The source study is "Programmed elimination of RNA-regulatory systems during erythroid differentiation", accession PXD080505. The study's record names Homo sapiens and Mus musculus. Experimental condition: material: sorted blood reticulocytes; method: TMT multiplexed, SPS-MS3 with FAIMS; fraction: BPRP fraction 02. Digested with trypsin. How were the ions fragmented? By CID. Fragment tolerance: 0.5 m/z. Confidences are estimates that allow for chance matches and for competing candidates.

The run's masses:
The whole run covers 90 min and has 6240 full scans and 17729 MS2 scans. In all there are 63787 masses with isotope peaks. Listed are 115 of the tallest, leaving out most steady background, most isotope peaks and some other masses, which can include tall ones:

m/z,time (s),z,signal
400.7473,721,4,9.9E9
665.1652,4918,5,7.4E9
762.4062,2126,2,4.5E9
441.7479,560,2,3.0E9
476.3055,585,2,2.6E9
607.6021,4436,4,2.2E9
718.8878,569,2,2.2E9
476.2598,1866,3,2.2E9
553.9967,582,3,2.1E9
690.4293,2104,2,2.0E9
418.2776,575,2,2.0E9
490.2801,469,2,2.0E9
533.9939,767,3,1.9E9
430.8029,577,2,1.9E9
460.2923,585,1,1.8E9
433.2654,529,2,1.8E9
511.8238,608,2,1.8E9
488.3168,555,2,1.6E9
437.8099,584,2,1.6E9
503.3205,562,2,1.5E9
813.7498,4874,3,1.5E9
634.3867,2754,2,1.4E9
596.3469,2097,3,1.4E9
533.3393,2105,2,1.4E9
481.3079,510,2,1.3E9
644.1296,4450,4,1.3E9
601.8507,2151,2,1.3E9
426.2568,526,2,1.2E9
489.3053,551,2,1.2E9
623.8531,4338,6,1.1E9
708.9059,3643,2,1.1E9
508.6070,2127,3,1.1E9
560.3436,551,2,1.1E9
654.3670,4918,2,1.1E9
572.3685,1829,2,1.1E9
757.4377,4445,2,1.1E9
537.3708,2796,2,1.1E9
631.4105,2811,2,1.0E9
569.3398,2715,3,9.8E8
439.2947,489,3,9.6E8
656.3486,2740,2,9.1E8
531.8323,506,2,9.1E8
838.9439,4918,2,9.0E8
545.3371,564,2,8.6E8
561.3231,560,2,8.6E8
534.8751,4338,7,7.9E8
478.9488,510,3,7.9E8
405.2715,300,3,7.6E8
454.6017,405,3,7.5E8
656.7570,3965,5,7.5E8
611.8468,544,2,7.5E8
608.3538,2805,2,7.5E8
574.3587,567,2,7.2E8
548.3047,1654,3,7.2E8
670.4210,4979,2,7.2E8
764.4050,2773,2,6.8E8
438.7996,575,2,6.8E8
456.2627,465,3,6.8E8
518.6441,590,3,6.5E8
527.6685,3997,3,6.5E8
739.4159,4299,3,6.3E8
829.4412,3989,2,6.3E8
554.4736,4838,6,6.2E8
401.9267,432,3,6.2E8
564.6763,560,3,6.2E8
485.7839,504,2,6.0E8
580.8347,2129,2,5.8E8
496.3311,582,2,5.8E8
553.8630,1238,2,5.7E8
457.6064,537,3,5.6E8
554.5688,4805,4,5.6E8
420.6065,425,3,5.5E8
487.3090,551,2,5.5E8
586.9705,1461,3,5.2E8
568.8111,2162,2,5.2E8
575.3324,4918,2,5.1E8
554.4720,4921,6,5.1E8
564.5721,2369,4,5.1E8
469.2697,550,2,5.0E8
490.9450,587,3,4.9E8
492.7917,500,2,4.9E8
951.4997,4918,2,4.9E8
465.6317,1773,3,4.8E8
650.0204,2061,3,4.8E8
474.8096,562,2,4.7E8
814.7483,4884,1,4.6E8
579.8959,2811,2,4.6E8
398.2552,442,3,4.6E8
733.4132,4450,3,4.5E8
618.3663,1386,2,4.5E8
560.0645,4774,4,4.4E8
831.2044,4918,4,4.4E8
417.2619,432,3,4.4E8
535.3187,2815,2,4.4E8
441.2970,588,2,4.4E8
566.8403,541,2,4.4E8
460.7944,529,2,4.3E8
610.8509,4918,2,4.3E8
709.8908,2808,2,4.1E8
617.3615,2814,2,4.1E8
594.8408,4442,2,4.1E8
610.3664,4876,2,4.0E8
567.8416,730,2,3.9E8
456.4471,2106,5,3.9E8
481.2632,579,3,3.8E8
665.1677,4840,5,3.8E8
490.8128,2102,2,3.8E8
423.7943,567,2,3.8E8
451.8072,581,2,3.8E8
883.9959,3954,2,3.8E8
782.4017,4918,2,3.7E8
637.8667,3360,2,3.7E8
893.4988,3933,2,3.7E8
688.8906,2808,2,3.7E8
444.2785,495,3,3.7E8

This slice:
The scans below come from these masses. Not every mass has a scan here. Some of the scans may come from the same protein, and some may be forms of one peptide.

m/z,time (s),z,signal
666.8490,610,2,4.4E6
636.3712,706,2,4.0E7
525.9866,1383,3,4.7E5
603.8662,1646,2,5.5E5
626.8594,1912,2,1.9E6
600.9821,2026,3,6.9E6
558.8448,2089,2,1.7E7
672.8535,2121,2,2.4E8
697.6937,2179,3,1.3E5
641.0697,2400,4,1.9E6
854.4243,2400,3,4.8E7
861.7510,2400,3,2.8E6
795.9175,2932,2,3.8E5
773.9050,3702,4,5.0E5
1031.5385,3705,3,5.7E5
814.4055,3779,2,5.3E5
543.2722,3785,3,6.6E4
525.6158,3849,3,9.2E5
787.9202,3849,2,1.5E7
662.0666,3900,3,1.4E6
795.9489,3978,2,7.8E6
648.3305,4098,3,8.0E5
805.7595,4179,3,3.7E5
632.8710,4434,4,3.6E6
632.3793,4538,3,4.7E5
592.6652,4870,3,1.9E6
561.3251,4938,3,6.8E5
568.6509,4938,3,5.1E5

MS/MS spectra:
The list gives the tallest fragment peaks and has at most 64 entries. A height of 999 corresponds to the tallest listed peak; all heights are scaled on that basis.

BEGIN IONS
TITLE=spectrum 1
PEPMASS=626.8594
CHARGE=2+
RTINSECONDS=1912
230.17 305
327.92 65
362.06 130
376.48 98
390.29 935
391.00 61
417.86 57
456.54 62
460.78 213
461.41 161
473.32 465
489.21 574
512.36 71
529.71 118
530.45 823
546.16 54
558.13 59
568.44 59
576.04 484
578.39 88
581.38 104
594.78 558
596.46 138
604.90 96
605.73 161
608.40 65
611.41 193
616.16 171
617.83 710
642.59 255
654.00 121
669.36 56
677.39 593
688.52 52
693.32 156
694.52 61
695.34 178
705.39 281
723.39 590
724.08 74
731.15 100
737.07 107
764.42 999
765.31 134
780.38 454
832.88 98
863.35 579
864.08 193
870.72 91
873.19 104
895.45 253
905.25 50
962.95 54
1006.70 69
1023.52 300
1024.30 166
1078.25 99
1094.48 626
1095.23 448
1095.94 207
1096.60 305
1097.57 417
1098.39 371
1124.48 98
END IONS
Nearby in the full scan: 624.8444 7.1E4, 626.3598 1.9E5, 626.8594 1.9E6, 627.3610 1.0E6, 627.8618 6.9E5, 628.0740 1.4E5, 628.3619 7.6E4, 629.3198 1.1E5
Explained peaks: 473.32 (y2 +PK[TMT6plex]); 530.45 (y3 +G); 677.39 (y4 +F); 764.42 (y5 +S); 863.35 (y6 +V); 390.29 (b1 +[TMT6plex]-C[Carbamidomethyl]); 489.21 (b2 +V); 723.39 (b4 +SF); 780.38 (b5 +G); 512.36 (y3-H2O); 558.13 (b3-H2O); 705.39 (b4-H2O); 362.06 (a1); 695.34 (a4); 617.83 (p-H2O(2+)); 765.31 (y5 M+1)
Peptide matches:
1. [TMT6plex]-C[Carbamidomethyl]VSFGPK[TMT6plex] 0.99
From: Heat shock 70 kDa protein 4 (Hspa4, Q61316)

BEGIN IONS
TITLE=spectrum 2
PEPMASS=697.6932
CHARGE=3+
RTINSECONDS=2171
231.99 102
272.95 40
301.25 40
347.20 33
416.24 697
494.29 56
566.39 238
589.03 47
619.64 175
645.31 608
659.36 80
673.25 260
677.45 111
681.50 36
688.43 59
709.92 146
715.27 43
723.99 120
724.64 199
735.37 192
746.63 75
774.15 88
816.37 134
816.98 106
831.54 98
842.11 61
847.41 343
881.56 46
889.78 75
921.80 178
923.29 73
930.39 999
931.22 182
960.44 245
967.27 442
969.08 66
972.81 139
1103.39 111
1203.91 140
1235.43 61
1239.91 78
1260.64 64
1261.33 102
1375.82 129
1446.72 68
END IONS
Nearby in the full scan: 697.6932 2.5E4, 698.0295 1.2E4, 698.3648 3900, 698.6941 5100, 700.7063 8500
Explained peaks: 231.99 (y2 +GR); 347.20 (y3 +N[Deamidated]); 645.31 (y6 +GQI); 774.15 (y7 +E); 960.44 (y8 +W); 1260.64 (y11 +GGW); 1375.82 (y12 +D); 831.54 (b3 +[TMT6plex]-K[TMT6plex]ED); 416.24 (b3(2+)); 566.39 (b6(2+) +GGW); 659.36 (b7(2+) +W); 1446.72 (b8 +E); 723.99 (b8(2+)); 816.37 (b10(2+) +GQ); 930.39 (b12(2+) +IN[Deamidated])
Peptide matches:
1. [TMT6plex]-K[TMT6plex]EDGGWWEGQIN[Deamidated]GR 0.98
From: SH3 domain-containing kinase-binding protein 1 (Sh3kbp1, Q8R550)

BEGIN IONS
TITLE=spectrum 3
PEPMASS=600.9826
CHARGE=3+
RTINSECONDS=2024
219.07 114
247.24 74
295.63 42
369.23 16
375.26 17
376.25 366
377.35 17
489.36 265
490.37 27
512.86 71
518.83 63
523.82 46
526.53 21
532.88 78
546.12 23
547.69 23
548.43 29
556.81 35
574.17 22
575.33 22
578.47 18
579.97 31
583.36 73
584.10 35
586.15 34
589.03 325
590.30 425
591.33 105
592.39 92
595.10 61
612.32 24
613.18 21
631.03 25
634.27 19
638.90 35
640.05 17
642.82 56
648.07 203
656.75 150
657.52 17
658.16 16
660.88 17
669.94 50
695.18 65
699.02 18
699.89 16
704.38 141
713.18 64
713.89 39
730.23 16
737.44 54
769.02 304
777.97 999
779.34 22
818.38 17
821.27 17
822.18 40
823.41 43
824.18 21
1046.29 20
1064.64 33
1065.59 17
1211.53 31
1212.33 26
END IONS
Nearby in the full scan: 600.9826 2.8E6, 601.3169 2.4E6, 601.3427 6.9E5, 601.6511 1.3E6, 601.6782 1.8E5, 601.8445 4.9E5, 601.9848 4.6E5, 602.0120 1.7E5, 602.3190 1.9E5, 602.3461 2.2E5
Explained peaks: 376.25 (y1 +K[TMT6plex]); 489.36 (y2 +L); 590.30 (y3 +T); 737.44 (y4 +F); 612.32 (y8(2+)); 669.94 (y9(2+) +D); 777.97 (y11(2+) +SE); 247.24 (b2 +FV); 532.88 (b9(2+)); 1211.53 (b10 +F); 656.75 (b11(2+) +T); 769.02 (y11-H2O(2+)); 523.82 (b9-H2O(2+)); 704.38 (b12-H2O(2+)); 219.07 (a2); 648.07 (b11-H2O(2+) or b11-NH3(2+)); 377.35 (y1 M+1); 490.37 (y2 M+1); 591.33 (y3 M+1)
Peptide matches:
1. FVSEDDRNTFTLK[TMT6plex] 0.99
From: Heat shock 70 kDa protein 4 (Hspa4, Q61316)

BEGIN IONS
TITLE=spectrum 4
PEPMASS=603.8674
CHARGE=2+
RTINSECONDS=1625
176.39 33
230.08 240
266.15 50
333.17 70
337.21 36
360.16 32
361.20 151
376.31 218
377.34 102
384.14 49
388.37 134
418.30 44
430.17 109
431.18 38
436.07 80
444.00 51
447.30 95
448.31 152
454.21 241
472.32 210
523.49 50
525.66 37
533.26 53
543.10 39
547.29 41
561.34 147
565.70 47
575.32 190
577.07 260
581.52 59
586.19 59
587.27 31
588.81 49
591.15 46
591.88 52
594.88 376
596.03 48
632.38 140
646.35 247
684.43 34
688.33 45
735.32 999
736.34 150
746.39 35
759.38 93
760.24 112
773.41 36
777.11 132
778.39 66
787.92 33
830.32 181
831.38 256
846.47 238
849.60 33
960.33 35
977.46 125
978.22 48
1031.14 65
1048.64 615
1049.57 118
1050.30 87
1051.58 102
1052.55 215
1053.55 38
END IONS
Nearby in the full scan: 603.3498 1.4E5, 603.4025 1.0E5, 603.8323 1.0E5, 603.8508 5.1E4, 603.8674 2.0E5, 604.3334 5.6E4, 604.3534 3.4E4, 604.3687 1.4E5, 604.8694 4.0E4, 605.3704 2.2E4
Explained peaks: 376.31 (y1 +K[TMT6plex]); 447.30 (y2 +A); 575.32 (y3 +Q); 646.35 (y4 +A); 830.32 (y6 +IA); 561.34 (b3 +[TMT6plex]-M[Oxidation]IA); 632.38 (b4 +A); 760.24 (b5 +Q); 831.38 (b6 +A); 430.17 (y2-NH3); 472.32 (b2-H2O); 533.26 (a3); 594.88 (p-H2O(2+)); 431.18 (y2-NH3 M+1)
Peptide matches:
1. [TMT6plex]-M[Oxidation]IAAQAK[TMT6plex] 0.90
From: Putative nucleotidyltransferase MAB21L1 (Mab21l1, O70299) (or a close relative)

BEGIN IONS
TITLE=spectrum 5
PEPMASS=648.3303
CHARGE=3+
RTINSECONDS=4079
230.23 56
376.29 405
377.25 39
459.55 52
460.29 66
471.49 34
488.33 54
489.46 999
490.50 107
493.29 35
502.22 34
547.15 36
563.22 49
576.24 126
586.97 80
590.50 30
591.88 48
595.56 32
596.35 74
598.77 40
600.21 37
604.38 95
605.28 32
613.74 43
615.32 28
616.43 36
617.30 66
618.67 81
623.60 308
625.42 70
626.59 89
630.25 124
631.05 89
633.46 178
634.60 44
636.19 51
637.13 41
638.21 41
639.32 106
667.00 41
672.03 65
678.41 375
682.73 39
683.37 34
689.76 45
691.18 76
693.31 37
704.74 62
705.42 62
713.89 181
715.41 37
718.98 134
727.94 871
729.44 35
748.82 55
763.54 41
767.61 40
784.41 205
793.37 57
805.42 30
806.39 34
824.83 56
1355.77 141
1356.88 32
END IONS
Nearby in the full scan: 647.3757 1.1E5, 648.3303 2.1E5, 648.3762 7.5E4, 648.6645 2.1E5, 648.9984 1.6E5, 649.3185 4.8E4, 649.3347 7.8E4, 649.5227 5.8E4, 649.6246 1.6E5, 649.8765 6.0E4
Explained peaks: 376.29 (y1 +K[TMT6plex]); 489.46 (y2 +L); 576.24 (y8(2+)); 633.46 (y9(2+) +D); 793.37 (b7); 1355.77 (b12); 727.94 (b13(2+) +V); 784.41 (b14(2+) +L); 718.98 (b13-H2O(2+)); 678.41 (b6 or b12(2+)); 377.25 (y1 M+1); 490.50 (y2 M+1); 1356.88 (b12 M+1)
Peptide matches:
1. VVSNFMDFDENGVLK[TMT6plex] 0.99
From: Cytosolic 5'-nucleotidase 3A (Nt5c3a, Q9D020)

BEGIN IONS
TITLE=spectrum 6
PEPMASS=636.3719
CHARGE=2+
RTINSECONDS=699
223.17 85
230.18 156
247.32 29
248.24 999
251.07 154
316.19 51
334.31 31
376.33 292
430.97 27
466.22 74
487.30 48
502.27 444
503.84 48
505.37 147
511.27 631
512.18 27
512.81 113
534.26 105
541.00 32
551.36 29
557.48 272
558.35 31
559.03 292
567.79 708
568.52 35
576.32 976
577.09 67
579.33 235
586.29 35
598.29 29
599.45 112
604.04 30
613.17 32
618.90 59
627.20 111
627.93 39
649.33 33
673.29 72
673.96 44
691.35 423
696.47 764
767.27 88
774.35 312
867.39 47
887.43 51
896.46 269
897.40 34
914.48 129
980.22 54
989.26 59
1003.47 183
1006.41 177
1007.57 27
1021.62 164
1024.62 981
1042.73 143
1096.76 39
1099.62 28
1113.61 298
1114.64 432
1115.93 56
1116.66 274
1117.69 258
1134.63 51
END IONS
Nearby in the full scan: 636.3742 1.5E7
Explained peaks: 376.33 (y1 +K[TMT6plex]); 505.37 (y2 +E); 576.32 (y3 +A); 696.47 (b4); 896.46 (b6 +AE); 487.30 (y2-H2O); 627.20 (p-H2O(2+)); 897.40 (b6 M+1)
Peptide matches:
1. [TMT6plex]-ELHSAEK[TMT6plex] 0.70
From: Dystrobrevin (Dtnb, G3UYM7), if the peptide is right

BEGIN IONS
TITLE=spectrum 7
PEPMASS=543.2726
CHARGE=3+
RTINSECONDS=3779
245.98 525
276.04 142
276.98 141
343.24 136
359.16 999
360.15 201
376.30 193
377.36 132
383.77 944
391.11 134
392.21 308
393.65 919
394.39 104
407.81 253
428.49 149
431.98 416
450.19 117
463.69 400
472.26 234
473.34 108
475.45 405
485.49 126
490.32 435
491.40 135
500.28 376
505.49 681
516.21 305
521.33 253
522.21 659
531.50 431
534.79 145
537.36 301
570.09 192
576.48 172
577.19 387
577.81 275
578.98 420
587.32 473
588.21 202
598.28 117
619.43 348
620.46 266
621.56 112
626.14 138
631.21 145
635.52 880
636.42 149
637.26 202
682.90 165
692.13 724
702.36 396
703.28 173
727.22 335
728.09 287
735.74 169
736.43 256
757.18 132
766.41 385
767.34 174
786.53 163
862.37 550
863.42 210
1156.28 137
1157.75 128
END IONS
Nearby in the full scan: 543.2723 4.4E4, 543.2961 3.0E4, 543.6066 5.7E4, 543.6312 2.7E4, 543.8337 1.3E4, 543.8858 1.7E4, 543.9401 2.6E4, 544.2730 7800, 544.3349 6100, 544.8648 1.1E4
Explained peaks: 359.16 (y3 +LAR); 472.26 (y4 +L); 587.32 (y5 +D); 702.36 (y6 +D); 862.37 (y7 +C[Carbamidomethyl]); 431.98 (y7(2+)); 505.49 (y8(2+) +M[Oxidation]); 490.32 (b2 +[TMT6plex]-FL); 619.43 (b3 +E); 766.41 (b4 +M[Oxidation]); 463.69 (b5(2+) +C[Carbamidomethyl]); 521.33 (b6(2+) +D); 578.98 (b7(2+) +D); 635.52 (b8(2+) +L); 692.13 (b9(2+) +L); 727.22 (b10(2+) +A); 682.90 (b9-H2O(2+)); 626.14 (y10(2+) or b8-H2O(2+)); 537.36 (p-H2O(3+)); 360.15 (y3 M+1); 491.40 (b2 M+1); 588.21 (y5 M+1); 703.28 (y6 M+1); 767.34 (b4 M+1); 863.42 (y7 M+1)
Peptide matches:
1. [TMT6plex]-FLEM[Oxidation]C[Carbamidomethyl]DDLLAR 0.99
From: Heat shock 70 kDa protein 4 (Hspa4, Q61316)

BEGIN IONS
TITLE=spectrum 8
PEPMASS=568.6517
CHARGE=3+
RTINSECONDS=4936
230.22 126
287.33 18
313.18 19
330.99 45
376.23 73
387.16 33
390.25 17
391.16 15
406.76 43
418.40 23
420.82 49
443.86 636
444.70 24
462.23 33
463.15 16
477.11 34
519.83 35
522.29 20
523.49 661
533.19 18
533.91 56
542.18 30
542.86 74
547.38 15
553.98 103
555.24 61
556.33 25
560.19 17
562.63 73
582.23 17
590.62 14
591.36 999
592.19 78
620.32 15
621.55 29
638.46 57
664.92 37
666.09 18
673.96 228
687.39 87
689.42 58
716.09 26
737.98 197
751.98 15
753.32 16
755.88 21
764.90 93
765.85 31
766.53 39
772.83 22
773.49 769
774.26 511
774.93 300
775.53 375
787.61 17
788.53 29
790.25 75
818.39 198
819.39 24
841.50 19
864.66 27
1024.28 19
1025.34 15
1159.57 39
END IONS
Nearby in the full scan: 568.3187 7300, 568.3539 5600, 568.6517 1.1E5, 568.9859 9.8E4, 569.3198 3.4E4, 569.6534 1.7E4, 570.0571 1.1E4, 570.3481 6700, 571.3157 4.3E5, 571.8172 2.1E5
Explained peaks: -
Peptide matches: unknown

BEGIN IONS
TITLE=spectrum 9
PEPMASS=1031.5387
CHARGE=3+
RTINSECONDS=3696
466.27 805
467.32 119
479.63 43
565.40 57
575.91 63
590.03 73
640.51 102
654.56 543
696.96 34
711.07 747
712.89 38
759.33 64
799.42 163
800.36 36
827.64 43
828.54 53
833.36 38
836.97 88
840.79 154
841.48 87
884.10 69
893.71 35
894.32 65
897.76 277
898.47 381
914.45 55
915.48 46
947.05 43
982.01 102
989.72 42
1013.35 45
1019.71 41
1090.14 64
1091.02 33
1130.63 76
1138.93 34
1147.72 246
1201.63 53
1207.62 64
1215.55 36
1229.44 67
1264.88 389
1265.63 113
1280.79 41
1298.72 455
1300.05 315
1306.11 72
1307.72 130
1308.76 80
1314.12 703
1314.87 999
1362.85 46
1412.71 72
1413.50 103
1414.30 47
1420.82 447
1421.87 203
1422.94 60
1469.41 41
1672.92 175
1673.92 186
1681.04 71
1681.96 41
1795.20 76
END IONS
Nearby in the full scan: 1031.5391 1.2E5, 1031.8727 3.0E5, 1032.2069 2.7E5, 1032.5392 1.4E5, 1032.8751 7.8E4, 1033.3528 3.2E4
Explained peaks: 466.27 (y4); 565.40 (y5 +V); 799.42 (y7 +YA); 914.45 (y8 +D); 1130.63 (y10 +TD); 1201.63 (y11 +A); 1298.72 (y12 +P); 1412.71 (y13 +N); 1672.92 (y15 +PY); 836.97 (y15(2+)); 893.71 (y16(2+) +L); 590.03 (b6(2+)); 1307.72 (b7 +E); 654.56 (b7(2+)); 1420.82 (b8 +L); 711.07 (b8(2+)); 1681.04 (b10 +PY); 840.79 (b10(2+)); 898.47 (b11(2+) +N); 982.01 (b13(2+) +PA); 1090.14 (b15(2+) +TD); 1147.72 (b16(2+) +D); 1264.88 (b18(2+) +YA); 1314.12 (b19(2+) +V); 1362.85 (b20(2+) +P); 467.32 (y4 M+1); 800.36 (y7 M+1); 1308.76 (b7 M+1); 1421.87 (b8 M+1); 1673.92 (y15 M+1); 1681.96 (b10 M+1)
Peptide matches:
1. [TMT6plex]-LK[TMT6plex]EEGYELPYNPATDDYAVPPPR 0.99
From: Docking protein 1 (Dok1, P97465)

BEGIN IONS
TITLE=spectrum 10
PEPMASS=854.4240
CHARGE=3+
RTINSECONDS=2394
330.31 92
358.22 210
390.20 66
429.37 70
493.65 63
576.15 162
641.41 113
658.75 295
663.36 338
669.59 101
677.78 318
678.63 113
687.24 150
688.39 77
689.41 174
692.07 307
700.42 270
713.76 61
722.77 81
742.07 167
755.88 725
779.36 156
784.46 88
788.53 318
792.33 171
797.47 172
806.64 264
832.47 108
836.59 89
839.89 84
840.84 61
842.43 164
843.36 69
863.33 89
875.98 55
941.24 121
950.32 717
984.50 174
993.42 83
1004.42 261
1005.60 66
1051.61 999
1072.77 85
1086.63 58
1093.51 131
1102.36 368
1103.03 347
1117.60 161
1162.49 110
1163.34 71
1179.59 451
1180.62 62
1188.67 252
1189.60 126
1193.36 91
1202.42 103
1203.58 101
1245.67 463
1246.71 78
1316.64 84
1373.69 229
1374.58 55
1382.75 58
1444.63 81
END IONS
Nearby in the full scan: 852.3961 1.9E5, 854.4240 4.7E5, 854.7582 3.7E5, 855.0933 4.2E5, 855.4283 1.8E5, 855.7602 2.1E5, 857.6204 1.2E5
Explained peaks: 390.20 (y4); 663.36 (y6 +SW); 792.33 (y7 +E); 863.33 (y8 +A); 1051.61 (y10 +TS); 1179.59 (y11 +Q); 1316.64 (y12 +H); 658.75 (y12(2+)); 1373.69 (y13 +G); 687.24 (y13(2+)); 1444.63 (y14 +A); 722.77 (y14(2+)); 779.36 (y15(2+) +L); 1102.36 (y21(2+)); 358.22 (b1 +[TMT6plex]-Q); 689.41 (b4 +PYA); 788.53 (b5 +V); 1004.42 (b7 +SE); 1117.60 (b8 +L); 1188.67 (b9 +A); 1245.67 (b10 +G); 1382.75 (b11 +H); 692.07 (b11(2+)); 755.88 (b12(2+) +Q); 806.64 (b13(2+) +T); 993.42 (b17(2+)); 1086.63 (b18(2+) +W); 1162.49 (y11-NH3); 713.76 (y14-H2O(2+)); 1093.51 (y21-H2O(2+)); 797.47 (b13-H2O(2+)); 941.24 (b16-H2O(2+)); 984.50 (b17-H2O(2+)); 330.31 (a1); 950.32 (y9 or b16(2+)); 1005.60 (b7 M+1); 1163.34 (y11-NH3 M+1); 1180.62 (y11 M+1); 1189.60 (b9 M+1); 1246.71 (b10 M+1); 1374.58 (y13 M+1)
Peptide matches:
1. [TMT6plex]-QPYAVSELAGHQTSAESWGTGR 0.99
From: Large ribosomal subunit protein uL4 (Rpl4, Q9D8E6)

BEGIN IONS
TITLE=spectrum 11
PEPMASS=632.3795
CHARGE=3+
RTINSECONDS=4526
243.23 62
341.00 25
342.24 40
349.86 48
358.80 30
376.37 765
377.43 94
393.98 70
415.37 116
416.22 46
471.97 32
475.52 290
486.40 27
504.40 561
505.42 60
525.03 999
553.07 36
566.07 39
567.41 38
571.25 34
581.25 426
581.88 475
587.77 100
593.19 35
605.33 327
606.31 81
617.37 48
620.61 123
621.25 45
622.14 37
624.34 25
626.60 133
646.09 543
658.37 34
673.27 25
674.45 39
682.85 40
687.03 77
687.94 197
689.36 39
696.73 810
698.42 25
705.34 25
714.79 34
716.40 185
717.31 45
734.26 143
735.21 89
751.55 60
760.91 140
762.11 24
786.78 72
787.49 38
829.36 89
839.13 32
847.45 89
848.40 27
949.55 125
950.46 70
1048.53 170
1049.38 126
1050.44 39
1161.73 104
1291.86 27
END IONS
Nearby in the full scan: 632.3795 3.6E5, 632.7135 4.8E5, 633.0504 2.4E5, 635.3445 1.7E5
Explained peaks: 376.37 (y1 +K[TMT6plex]); 504.40 (y2 +Q); 605.33 (y3 +T); 734.26 (y4 +E); 847.45 (y5 +I); 673.27 (b5); 393.98 (b6(2+) +L); 949.55 (b7 +Y); 475.52 (b7(2+)); 1048.53 (b8 +V); 525.03 (b8(2+)); 1161.73 (b9 +I); 581.25 (b9(2+)); 646.09 (b10(2+) +E); 760.91 (b12(2+) +TQ); 716.40 (y4-H2O); 829.36 (y5-H2O); 751.55 (b12-H2O(2+)); 696.73 (b11(2+) or y10(2+)); 626.60 (p-H2O(3+)); 377.43 (y1 M+1); 505.42 (y2 M+1); 606.31 (y3 M+1); 717.31 (y4-H2O M+1); 735.21 (y4 M+1); 848.40 (y5 M+1); 950.46 (b7 M+1); 1049.38 (b8 M+1)
Peptide matches:
1. [TMT6plex]-TATGLLYVIETQK[TMT6plex] 0.99
From: Intermembrane lipid transfer protein VPS13A (Vps13a, Q5H8C4)

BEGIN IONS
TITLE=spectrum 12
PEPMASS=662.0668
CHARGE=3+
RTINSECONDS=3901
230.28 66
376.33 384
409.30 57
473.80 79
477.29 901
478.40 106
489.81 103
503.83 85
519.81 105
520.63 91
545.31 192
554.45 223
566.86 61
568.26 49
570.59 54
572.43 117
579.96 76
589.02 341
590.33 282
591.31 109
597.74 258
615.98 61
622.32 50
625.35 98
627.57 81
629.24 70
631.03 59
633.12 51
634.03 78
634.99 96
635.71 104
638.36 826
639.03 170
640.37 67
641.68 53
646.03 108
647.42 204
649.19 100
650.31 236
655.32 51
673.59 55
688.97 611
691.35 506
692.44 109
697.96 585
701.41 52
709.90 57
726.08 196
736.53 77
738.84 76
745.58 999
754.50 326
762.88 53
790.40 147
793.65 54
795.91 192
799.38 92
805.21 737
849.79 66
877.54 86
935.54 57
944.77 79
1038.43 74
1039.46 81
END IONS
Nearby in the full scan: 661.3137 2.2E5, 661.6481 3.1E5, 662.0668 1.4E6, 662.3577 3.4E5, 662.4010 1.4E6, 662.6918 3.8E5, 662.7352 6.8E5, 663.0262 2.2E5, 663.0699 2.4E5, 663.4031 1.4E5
Explained peaks: 376.33 (y1 +K[TMT6plex]); 477.29 (y2 +T); 590.33 (y3 +L); 691.35 (y4 +T); 790.40 (y5 +V); 877.54 (y6 +S); 489.81 (y7(2+) +T); 646.03 (y10(2+) +AQL); 503.83 (b7(2+)); 554.45 (b8(2+) +T); 597.74 (b9(2+) +S); 647.42 (b10(2+) +V); 697.96 (b11(2+) +T); 754.50 (b12(2+) +L); 805.21 (b13(2+) +T); 545.31 (b8-H2O(2+)); 638.36 (b10-H2O(2+)); 688.97 (b11-H2O(2+)); 745.58 (b12-H2O(2+)); 795.91 (b13-H2O(2+)); 478.40 (y2 M+1); 591.31 (y3 M+1); 692.44 (y4 M+1)
Peptide matches:
1. [TMT6plex]-DVHLAQLTSVTLTK[TMT6plex] 0.99
From: Intermembrane lipid transfer protein VPS13A (Vps13a, Q5H8C4)

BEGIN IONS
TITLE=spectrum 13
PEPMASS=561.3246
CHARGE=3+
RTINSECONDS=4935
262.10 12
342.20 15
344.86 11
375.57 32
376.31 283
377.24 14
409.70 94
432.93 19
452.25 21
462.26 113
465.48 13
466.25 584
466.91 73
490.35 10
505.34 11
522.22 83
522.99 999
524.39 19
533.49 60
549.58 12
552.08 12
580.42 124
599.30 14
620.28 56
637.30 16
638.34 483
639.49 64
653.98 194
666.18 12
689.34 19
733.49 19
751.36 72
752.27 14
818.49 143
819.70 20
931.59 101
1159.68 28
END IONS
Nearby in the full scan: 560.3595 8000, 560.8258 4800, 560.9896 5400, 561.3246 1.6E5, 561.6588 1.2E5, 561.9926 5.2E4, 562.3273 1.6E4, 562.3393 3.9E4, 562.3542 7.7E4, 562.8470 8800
Explained peaks: 376.31 (y1 +K[TMT6plex]); 638.34 (y3 +DF); 751.36 (y4 +L); 462.26 (b2 +[TMT6plex]-TM); 818.49 (b5 +VQE); 409.70 (b5(2+)); 931.59 (b6 +L); 466.25 (b6(2+)); 522.99 (b7(2+) +L); 1159.68 (b8 +D); 580.42 (b8(2+)); 653.98 (b9(2+) +F); 620.28 (y3-H2O); 533.49 (a3); 377.24 (y1 M+1); 639.49 (y3 M+1); 752.27 (y4 M+1)
Peptide matches:
1. [TMT6plex]-TMVQELLDFK[TMT6plex] 0.99
From: Cullin-4B (Cul4b, A2A432)

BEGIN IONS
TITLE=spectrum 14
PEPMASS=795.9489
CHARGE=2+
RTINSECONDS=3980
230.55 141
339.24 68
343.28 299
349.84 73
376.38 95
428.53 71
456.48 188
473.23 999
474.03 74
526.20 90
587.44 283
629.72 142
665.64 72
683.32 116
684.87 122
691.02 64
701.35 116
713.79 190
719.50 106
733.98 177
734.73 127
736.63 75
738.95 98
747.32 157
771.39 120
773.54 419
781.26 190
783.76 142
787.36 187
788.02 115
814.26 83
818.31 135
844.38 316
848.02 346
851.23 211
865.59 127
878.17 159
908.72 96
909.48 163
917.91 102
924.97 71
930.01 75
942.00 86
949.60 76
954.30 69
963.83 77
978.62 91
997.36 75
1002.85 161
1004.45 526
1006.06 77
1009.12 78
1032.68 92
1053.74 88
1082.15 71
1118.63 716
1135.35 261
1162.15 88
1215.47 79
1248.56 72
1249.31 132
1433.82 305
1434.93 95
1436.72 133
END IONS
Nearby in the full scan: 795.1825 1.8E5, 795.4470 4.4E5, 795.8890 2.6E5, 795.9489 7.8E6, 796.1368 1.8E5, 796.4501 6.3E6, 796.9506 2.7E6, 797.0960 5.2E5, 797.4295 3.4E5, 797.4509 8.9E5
Explained peaks: 376.38 (y1 +K[TMT6plex]); 473.23 (y2 +P); 773.54 (y4 +WN); 844.38 (y5 +A); 1004.45 (y6 +C[Carbamidomethyl]); 1135.35 (y7 +M); 1248.56 (y8 +I); 343.28 (b1 +[TMT6plex]-I); 747.32 (b4 +IMC[Carbamidomethyl]); 818.31 (b5 +A); 1118.63 (b7 +WN); 1215.47 (b8 +P); 587.44 (y3 or b3); 474.03 (y2 M+1)
Peptide matches:
1. [TMT6plex]-IIMC[Carbamidomethyl]AWNPK[TMT6plex] 0.99
From: Thymidylate synthase (Tyms, P07607)

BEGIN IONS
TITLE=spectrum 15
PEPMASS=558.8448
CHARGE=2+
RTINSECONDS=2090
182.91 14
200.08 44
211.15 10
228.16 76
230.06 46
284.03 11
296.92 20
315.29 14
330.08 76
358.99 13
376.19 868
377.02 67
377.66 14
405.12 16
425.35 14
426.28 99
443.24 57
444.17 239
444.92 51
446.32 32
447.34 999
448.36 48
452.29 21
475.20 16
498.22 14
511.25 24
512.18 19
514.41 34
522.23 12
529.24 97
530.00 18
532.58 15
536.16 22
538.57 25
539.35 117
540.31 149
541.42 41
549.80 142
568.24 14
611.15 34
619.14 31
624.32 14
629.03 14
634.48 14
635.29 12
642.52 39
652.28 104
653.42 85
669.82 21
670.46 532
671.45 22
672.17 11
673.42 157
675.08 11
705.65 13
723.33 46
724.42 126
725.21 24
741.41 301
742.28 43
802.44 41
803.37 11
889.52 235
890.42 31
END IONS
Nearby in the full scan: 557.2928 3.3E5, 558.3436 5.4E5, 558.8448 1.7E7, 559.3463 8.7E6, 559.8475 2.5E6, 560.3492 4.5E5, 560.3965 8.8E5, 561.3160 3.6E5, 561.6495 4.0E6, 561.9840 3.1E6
Explained peaks: 376.19 (y1 +K[TMT6plex]); 447.34 (y2 +A); 673.42 (y4 +II); 802.44 (y5 +E); 889.52 (y6 +S); 228.16 (b2 +NI); 444.17 (b4 +SE); 670.46 (b6 +II); 741.41 (b7 +A); 426.28 (b4-H2O); 539.35 (b5-H2O); 540.31 (b5-NH3); 652.28 (b6-H2O); 723.33 (b7-H2O); 724.42 (b7-NH3); 200.08 (a2); 529.24 (a5); 549.80 (p-H2O(2+)); 377.02 (y1 M+1); 448.36 (y2 M+1); 541.42 (b5-NH3 M+1); 671.45 (b6 M+1); 742.28 (b7 M+1); 803.37 (y5 M+1); 890.42 (y6 M+1)
Peptide matches:
1. NISEIIAK[TMT6plex] 0.98
From: V-type proton ATPase subunit C 1 (Atp6v1c1, Q9Z1G3)

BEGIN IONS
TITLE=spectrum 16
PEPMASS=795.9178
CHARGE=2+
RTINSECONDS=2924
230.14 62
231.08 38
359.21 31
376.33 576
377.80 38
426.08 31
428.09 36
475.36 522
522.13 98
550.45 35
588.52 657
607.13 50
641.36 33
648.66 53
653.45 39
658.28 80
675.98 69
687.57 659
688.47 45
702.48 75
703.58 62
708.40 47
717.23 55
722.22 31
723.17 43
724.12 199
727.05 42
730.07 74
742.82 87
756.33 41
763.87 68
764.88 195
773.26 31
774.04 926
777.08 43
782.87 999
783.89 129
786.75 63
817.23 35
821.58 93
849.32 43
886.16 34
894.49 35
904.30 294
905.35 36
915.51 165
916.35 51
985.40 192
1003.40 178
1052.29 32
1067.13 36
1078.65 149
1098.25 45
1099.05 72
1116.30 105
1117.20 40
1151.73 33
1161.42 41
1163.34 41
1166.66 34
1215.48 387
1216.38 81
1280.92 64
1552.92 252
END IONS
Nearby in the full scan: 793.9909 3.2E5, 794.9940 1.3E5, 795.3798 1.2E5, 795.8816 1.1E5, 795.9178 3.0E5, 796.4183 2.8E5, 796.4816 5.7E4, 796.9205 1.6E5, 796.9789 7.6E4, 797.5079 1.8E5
Explained peaks: 376.33 (y1 +K[TMT6plex]); 475.36 (y2 +V); 588.52 (y3 +L); 687.57 (y4 +V); 915.51 (y6 +DI); 1078.65 (y7 +Y); 426.08 (b3 +YM[Oxidation]D); 904.30 (b7); 1003.40 (b8 +V); 1116.30 (b9 +L); 1215.48 (b10 +V); 359.21 (y1-NH3); 658.28 (b5-H2O); 773.26 (b6-H2O); 985.40 (b8-H2O); 688.47 (y4 M+1); 905.35 (b7 M+1); 916.35 (y6 M+1); 1117.20 (b9 M+1); 1216.38 (b10 M+1)
Peptide matches:
1. YM[Oxidation]DSYDIVLVK[TMT6plex] 0.99
From: Cytosolic 5'-nucleotidase 3A (Nt5c3a, Q9D020)

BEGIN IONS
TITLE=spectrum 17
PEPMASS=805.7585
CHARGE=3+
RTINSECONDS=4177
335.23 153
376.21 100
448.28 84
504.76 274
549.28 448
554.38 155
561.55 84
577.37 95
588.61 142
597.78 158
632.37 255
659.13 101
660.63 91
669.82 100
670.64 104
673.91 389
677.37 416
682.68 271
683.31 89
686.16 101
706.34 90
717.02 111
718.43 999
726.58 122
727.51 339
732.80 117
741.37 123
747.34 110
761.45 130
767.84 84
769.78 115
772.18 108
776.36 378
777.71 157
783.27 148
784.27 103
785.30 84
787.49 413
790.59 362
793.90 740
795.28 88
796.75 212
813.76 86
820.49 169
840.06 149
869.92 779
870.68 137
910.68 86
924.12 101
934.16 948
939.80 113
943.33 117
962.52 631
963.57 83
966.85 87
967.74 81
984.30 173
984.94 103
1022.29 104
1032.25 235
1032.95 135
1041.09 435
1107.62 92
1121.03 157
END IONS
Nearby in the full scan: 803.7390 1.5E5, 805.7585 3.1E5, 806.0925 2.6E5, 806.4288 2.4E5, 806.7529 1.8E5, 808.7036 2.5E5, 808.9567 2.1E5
Explained peaks: 335.23 (y2 +C[Carbamidomethyl]R); 448.28 (y3 +L); 549.28 (y4 +T); 677.37 (y5 +Q); 776.36 (y6 +V); 962.52 (y7 +W); 1107.62 (b9); 554.38 (b9(2+)); 597.78 (b10(2+) +S); 727.51 (b13(2+) +STA); 820.49 (b14(2+) +W); 869.92 (b15(2+) +V); 934.16 (b16(2+) +Q); 1041.09 (b18(2+) +TL); 1121.03 (b19(2+) +C[Carbamidomethyl]); 632.37 (b11-H2O(2+)); 718.43 (b13-H2O(2+)); 1032.25 (b18-H2O(2+)); 963.57 (y7 M+1)
Peptide matches:
1. [TMT6plex]-SHLLAADAVSSTAWVQTLC[Carbamidomethyl]R 0.99
From: Docking protein 1 (Dok1, P97465)

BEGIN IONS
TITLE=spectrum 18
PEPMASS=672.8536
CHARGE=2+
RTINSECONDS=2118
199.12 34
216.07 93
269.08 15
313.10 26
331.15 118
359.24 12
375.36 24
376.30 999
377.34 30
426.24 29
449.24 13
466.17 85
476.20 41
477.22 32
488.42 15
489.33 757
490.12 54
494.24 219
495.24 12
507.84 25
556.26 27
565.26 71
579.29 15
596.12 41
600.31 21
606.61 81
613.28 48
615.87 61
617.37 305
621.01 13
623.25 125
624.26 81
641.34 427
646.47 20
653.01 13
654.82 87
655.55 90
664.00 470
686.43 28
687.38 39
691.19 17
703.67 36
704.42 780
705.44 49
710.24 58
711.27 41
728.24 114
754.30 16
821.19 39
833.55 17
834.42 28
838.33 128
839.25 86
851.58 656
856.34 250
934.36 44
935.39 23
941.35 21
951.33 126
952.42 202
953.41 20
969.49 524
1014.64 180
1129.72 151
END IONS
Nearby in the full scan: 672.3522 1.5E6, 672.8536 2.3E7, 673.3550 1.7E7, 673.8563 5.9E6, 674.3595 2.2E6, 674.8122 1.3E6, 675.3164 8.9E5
Explained peaks: 376.30 (y1 +K[TMT6plex]); 489.33 (y2 +L); 617.37 (y3 +Q); 704.42 (y4 +S); 851.58 (y5 +F); 426.24 (y5(2+)); 1014.64 (y6 +Y); 507.84 (y6(2+)); 1129.72 (y7 +D); 565.26 (y7(2+)); 615.87 (y8(2+) +T); 216.07 (b2 +NT); 331.15 (b3 +D); 494.24 (b4 +Y); 641.34 (b5 +F); 728.24 (b6 +S); 856.34 (b7 +Q); 969.49 (b8 +L); 686.43 (y4-H2O); 687.38 (y4-NH3); 833.55 (y5-H2O); 834.42 (y5-NH3); 199.12 (b2-NH3); 313.10 (b3-H2O); 476.20 (b4-H2O); 623.25 (b5-H2O); 710.24 (b6-H2O); 838.33 (b7-H2O); 951.33 (b8-H2O); 952.42 (b8-NH3); 466.17 (a4); 613.28 (a5); 664.00 (p-H2O(2+)); 377.34 (y1 M+1); 495.24 (b4 M+1); 705.44 (y4 M+1); 839.25 (b7-H2O M+1); 953.41 (b8-NH3 M+1)
Peptide matches:
1. NTDYFSQLK[TMT6plex] 0.99
From: Cytosolic 5'-nucleotidase 3A (Nt5c3a, Q9D020)

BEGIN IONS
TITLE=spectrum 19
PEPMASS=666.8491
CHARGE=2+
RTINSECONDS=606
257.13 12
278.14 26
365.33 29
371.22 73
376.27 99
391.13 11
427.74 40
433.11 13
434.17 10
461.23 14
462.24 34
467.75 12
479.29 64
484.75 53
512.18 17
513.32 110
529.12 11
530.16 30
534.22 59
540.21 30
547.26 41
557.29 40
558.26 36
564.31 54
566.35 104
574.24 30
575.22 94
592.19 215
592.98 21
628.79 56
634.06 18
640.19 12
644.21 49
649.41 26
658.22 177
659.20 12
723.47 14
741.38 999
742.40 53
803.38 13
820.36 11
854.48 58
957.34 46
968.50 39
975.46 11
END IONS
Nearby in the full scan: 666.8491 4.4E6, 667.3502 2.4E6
Explained peaks: 376.27 (y1 +K[TMT6plex]); 513.32 (y2 +H); 644.21 (y3 +M); 741.38 (y4 +P); 371.22 (y4(2+)); 854.48 (y5 +L); 427.74 (y5(2+)); 968.50 (y6 +N); 484.75 (y6(2+)); 566.35 (y7(2+) +Y); 592.19 (b5); 820.36 (b7 +PM); 957.34 (b8 +H); 462.24 (b4-NH3); 574.24 (b5-H2O); 575.22 (b5-NH3); 564.31 (a5); 742.40 (y4 M+1)
Peptide matches:
1. SNYNLPMHK[TMT6plex] 0.99
From: Large ribosomal subunit protein uL4 (Rpl4, Q9D8E6)

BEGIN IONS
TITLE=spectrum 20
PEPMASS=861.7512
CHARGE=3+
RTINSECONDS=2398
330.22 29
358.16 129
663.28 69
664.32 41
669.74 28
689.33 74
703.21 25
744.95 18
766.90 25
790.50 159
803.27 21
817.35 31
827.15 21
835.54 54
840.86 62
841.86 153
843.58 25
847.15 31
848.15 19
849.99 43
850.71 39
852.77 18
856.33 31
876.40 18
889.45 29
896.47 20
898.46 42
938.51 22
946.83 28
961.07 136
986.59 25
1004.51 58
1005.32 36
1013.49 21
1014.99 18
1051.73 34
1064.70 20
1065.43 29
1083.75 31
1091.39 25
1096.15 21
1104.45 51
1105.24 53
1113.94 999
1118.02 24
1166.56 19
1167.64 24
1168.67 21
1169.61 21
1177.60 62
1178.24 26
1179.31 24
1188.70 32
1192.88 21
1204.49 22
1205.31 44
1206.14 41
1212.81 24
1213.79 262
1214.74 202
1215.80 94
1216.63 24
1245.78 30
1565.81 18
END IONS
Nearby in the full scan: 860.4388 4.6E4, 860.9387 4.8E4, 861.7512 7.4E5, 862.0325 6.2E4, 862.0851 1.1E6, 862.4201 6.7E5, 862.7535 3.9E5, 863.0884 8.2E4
Explained peaks: -
Peptide matches: unassigned

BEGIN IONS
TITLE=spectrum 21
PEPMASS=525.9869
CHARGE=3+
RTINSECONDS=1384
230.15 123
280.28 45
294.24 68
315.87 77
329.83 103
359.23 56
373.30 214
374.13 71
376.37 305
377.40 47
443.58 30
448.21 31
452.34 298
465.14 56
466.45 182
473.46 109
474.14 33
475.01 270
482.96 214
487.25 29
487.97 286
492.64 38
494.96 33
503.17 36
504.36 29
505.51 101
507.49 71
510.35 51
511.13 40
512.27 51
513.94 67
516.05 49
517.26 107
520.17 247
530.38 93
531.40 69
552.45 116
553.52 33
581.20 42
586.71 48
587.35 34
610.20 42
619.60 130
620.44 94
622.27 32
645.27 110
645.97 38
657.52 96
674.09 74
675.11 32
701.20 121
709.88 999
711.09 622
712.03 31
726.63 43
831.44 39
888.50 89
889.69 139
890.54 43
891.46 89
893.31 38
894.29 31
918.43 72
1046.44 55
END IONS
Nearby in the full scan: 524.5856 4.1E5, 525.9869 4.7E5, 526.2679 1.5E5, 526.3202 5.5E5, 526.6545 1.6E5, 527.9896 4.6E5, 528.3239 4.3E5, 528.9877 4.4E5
Explained peaks: 376.37 (y1 +K[TMT6plex]); 473.46 (y2 +P); 530.38 (y3 +G); 645.27 (y4 +D); 831.44 (y5 +W); 918.43 (y6 +S); 587.35 (b1 +[TMT6plex]-K[TMT6plex]); 329.83 (b2(2+) +A); 373.30 (b3(2+) +S); 466.45 (b4(2+) +W); 552.45 (b6(2+) +DG); 520.17 (p-H2O(3+)); 377.40 (y1 M+1)
Peptide matches:
1. [TMT6plex]-K[TMT6plex]ASWDGPK[TMT6plex] 0.99
From: MLV-related proviral Env polyprotein (P10404)

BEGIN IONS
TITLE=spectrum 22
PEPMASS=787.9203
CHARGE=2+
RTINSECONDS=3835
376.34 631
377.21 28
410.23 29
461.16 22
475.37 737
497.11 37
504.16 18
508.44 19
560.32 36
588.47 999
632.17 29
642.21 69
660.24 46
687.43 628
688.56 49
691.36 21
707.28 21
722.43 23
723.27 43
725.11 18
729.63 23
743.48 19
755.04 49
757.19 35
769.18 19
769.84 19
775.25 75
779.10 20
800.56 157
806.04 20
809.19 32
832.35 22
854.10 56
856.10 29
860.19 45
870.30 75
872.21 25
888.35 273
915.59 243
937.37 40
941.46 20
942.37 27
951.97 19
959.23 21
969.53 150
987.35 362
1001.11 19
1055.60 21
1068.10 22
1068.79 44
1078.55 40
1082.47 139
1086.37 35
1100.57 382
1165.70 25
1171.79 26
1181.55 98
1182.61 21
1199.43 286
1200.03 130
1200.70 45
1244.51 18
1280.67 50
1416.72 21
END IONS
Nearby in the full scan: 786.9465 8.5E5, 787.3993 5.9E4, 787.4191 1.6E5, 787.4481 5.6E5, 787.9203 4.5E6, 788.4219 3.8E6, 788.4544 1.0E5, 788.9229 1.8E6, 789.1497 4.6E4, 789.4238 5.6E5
Compared with scan 16, the neutral mass is about 16.00 Da lighter. The peaks in common include that scan's y1, y2, y3, y4 and y6. Shifted by that mass: that scan's b3 to 410.23, b7 to 888.35, b8 to 987.35, b9 to 1100.57, b10 to 1199.43.
Explained peaks: 376.34 (y1 +K[TMT6plex]); 475.37 (y2 +V); 588.47 (y3 +L); 687.43 (y4 +V); 800.56 (y5 +I); 915.59 (y6 +D); 1165.70 (y8 +SY); 1280.67 (y9 +D); 410.23 (b3 +YMD); 497.11 (b4 +S); 660.24 (b5 +Y); 775.25 (b6 +D); 888.35 (b7 +I); 987.35 (b8 +V); 1100.57 (b9 +L); 1199.43 (b10 +V); 642.21 (b5-H2O); 757.19 (b6-H2O); 870.30 (b7-H2O); 969.53 (b8-H2O); 1082.47 (b9-H2O); 1181.55 (b10-H2O); 377.21 (y1 M+1); 688.56 (y4 M+1); 1182.61 (b10-H2O M+1)
Peptide matches:
1. YMDSYDIVLVK[TMT6plex] 0.99
From: Cytosolic 5'-nucleotidase 3A (Nt5c3a, Q9D020)

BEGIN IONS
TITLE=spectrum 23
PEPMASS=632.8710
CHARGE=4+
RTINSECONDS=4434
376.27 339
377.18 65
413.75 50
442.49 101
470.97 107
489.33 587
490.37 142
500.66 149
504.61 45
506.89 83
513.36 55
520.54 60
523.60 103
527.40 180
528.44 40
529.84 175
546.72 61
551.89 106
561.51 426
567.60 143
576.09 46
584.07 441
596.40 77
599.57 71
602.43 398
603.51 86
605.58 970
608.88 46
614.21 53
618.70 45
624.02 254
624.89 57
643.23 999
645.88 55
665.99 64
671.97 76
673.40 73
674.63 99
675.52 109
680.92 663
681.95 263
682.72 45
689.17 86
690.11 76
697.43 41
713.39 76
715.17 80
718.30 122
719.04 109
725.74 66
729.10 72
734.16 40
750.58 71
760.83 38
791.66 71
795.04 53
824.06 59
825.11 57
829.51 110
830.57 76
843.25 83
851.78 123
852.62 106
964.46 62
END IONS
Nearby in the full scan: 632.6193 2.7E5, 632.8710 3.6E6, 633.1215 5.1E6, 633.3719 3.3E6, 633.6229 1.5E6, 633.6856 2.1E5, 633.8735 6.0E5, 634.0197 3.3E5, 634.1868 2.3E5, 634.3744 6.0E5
Explained peaks: 376.27 (y1 +K[TMT6plex]); 489.33 (y2 +L); 602.43 (y3 +L); 829.51 (y5 +NL); 795.04 (y12(2+)); 442.49 (b6(2+)); 470.97 (b7(2+) +G); 527.40 (b8(2+) +L); 750.58 (b12(2+)); 500.66 (b12(3+)); 529.84 (b13(3+) +S); 567.60 (b14(3+) +L); 605.58 (b15(3+) +N); 643.23 (b16(3+) +L); 680.92 (b17(3+) +L); 843.25 (y14-H2O(2+)); 584.07 (b9(2+) or y8(2+)); 377.18 (y1 M+1); 490.37 (y2 M+1); 603.51 (y3 M+1); 830.57 (y5 M+1)
Peptide matches:
1. [TMT6plex]-DSEQHGGLIPVHSLNLLLK[TMT6plex] 0.99
From: Intermembrane lipid transfer protein VPS13A (Vps13a, Q5H8C4)

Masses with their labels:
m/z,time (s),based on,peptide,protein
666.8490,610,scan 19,SNYNLPMHK[TMT6plex],Rpl4
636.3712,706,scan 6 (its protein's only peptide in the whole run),[TMT6plex]-ELHSAEK[TMT6plex] (uncertain),"Dtnb, if the peptide is right (rests on one peptide)"
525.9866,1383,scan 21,[TMT6plex]-K[TMT6plex]ASWDGPK[TMT6plex],MLV-related proviral Env polyprotein (P10404)
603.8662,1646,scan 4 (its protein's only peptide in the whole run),[TMT6plex]-M[Oxidation]IAAQAK[TMT6plex],Mab21l1 (or a close relative) (rests on one peptide)
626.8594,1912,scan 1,[TMT6plex]-C[Carbamidomethyl]VSFGPK[TMT6plex],Hspa4
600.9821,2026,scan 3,FVSEDDRNTFTLK[TMT6plex],Hspa4
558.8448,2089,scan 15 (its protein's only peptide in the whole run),NISEIIAK[TMT6plex],Atp6v1c1 (rests on one peptide)
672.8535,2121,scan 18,NTDYFSQLK[TMT6plex],Nt5c3a
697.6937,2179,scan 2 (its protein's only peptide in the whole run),[TMT6plex]-K[TMT6plex]EDGGWWEGQIN[Deamidated]GR,Sh3kbp1 (rests on one peptide)
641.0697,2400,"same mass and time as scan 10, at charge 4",[TMT6plex]-QPYAVSELAGHQTSAESWGTGR,Rpl4
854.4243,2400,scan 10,[TMT6plex]-QPYAVSELAGHQTSAESWGTGR,Rpl4
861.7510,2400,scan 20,no label,-
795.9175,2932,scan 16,YM[Oxidation]DSYDIVLVK[TMT6plex],Nt5c3a
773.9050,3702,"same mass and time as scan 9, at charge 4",[TMT6plex]-LK[TMT6plex]EEGYELPYNPATDDYAVPPPR,Dok1
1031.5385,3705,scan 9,[TMT6plex]-LK[TMT6plex]EEGYELPYNPATDDYAVPPPR,Dok1
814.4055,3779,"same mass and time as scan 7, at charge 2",[TMT6plex]-FLEM[Oxidation]C[Carbamidomethyl]DDLLAR,Hspa4
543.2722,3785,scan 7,[TMT6plex]-FLEM[Oxidation]C[Carbamidomethyl]DDLLAR,Hspa4
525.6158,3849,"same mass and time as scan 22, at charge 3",YMDSYDIVLVK[TMT6plex],Nt5c3a
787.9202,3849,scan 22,YMDSYDIVLVK[TMT6plex],Nt5c3a
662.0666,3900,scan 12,[TMT6plex]-DVHLAQLTSVTLTK[TMT6plex],Vps13a
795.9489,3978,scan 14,[TMT6plex]-IIMC[Carbamidomethyl]AWNPK[TMT6plex],Tyms
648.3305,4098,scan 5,VVSNFMDFDENGVLK[TMT6plex],Nt5c3a
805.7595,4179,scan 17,[TMT6plex]-SHLLAADAVSSTAWVQTLC[Carbamidomethyl]R,Dok1
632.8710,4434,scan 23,[TMT6plex]-DSEQHGGLIPVHSLNLLLK[TMT6plex],Vps13a
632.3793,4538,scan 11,[TMT6plex]-TATGLLYVIETQK[TMT6plex],Vps13a
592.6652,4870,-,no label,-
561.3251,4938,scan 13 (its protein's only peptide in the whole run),[TMT6plex]-TMVQELLDFK[TMT6plex],Cul4b (rests on one peptide)
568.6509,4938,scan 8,no label,-

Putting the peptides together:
- Scans 1, 3 and 7: 3 peptides of Heat shock 70 kDa protein 4 (Hspa4, Q61316). These scans cover residues 38-44, 306-316 and 640-652 of its 841 residues.
- Scans 5, 16, 18 and 22: 3 peptides of Cytosolic 5'-nucleotidase 3A (Nt5c3a, Q9D020). These scans cover residues 221-235, 254-262 and 306-316 of its 331 residues.
- Scans 9 and 17: 2 peptides of Docking protein 1 (Dok1, P97465). These scans cover residues 97-116 and 392-414 of its 482 residues.
- Scans 10 and 19: 2 peptides of Large ribosomal subunit protein uL4 (Rpl4, Q9D8E6). These scans cover residues 50-71 and 275-283 of its 419 residues.
- Scans 11, 12 and 23: 3 peptides of Intermembrane lipid transfer protein VPS13A (Vps13a, Q5H8C4). These scans cover residues 608-621, 629-641 and 2783-2801 of its 3166 residues.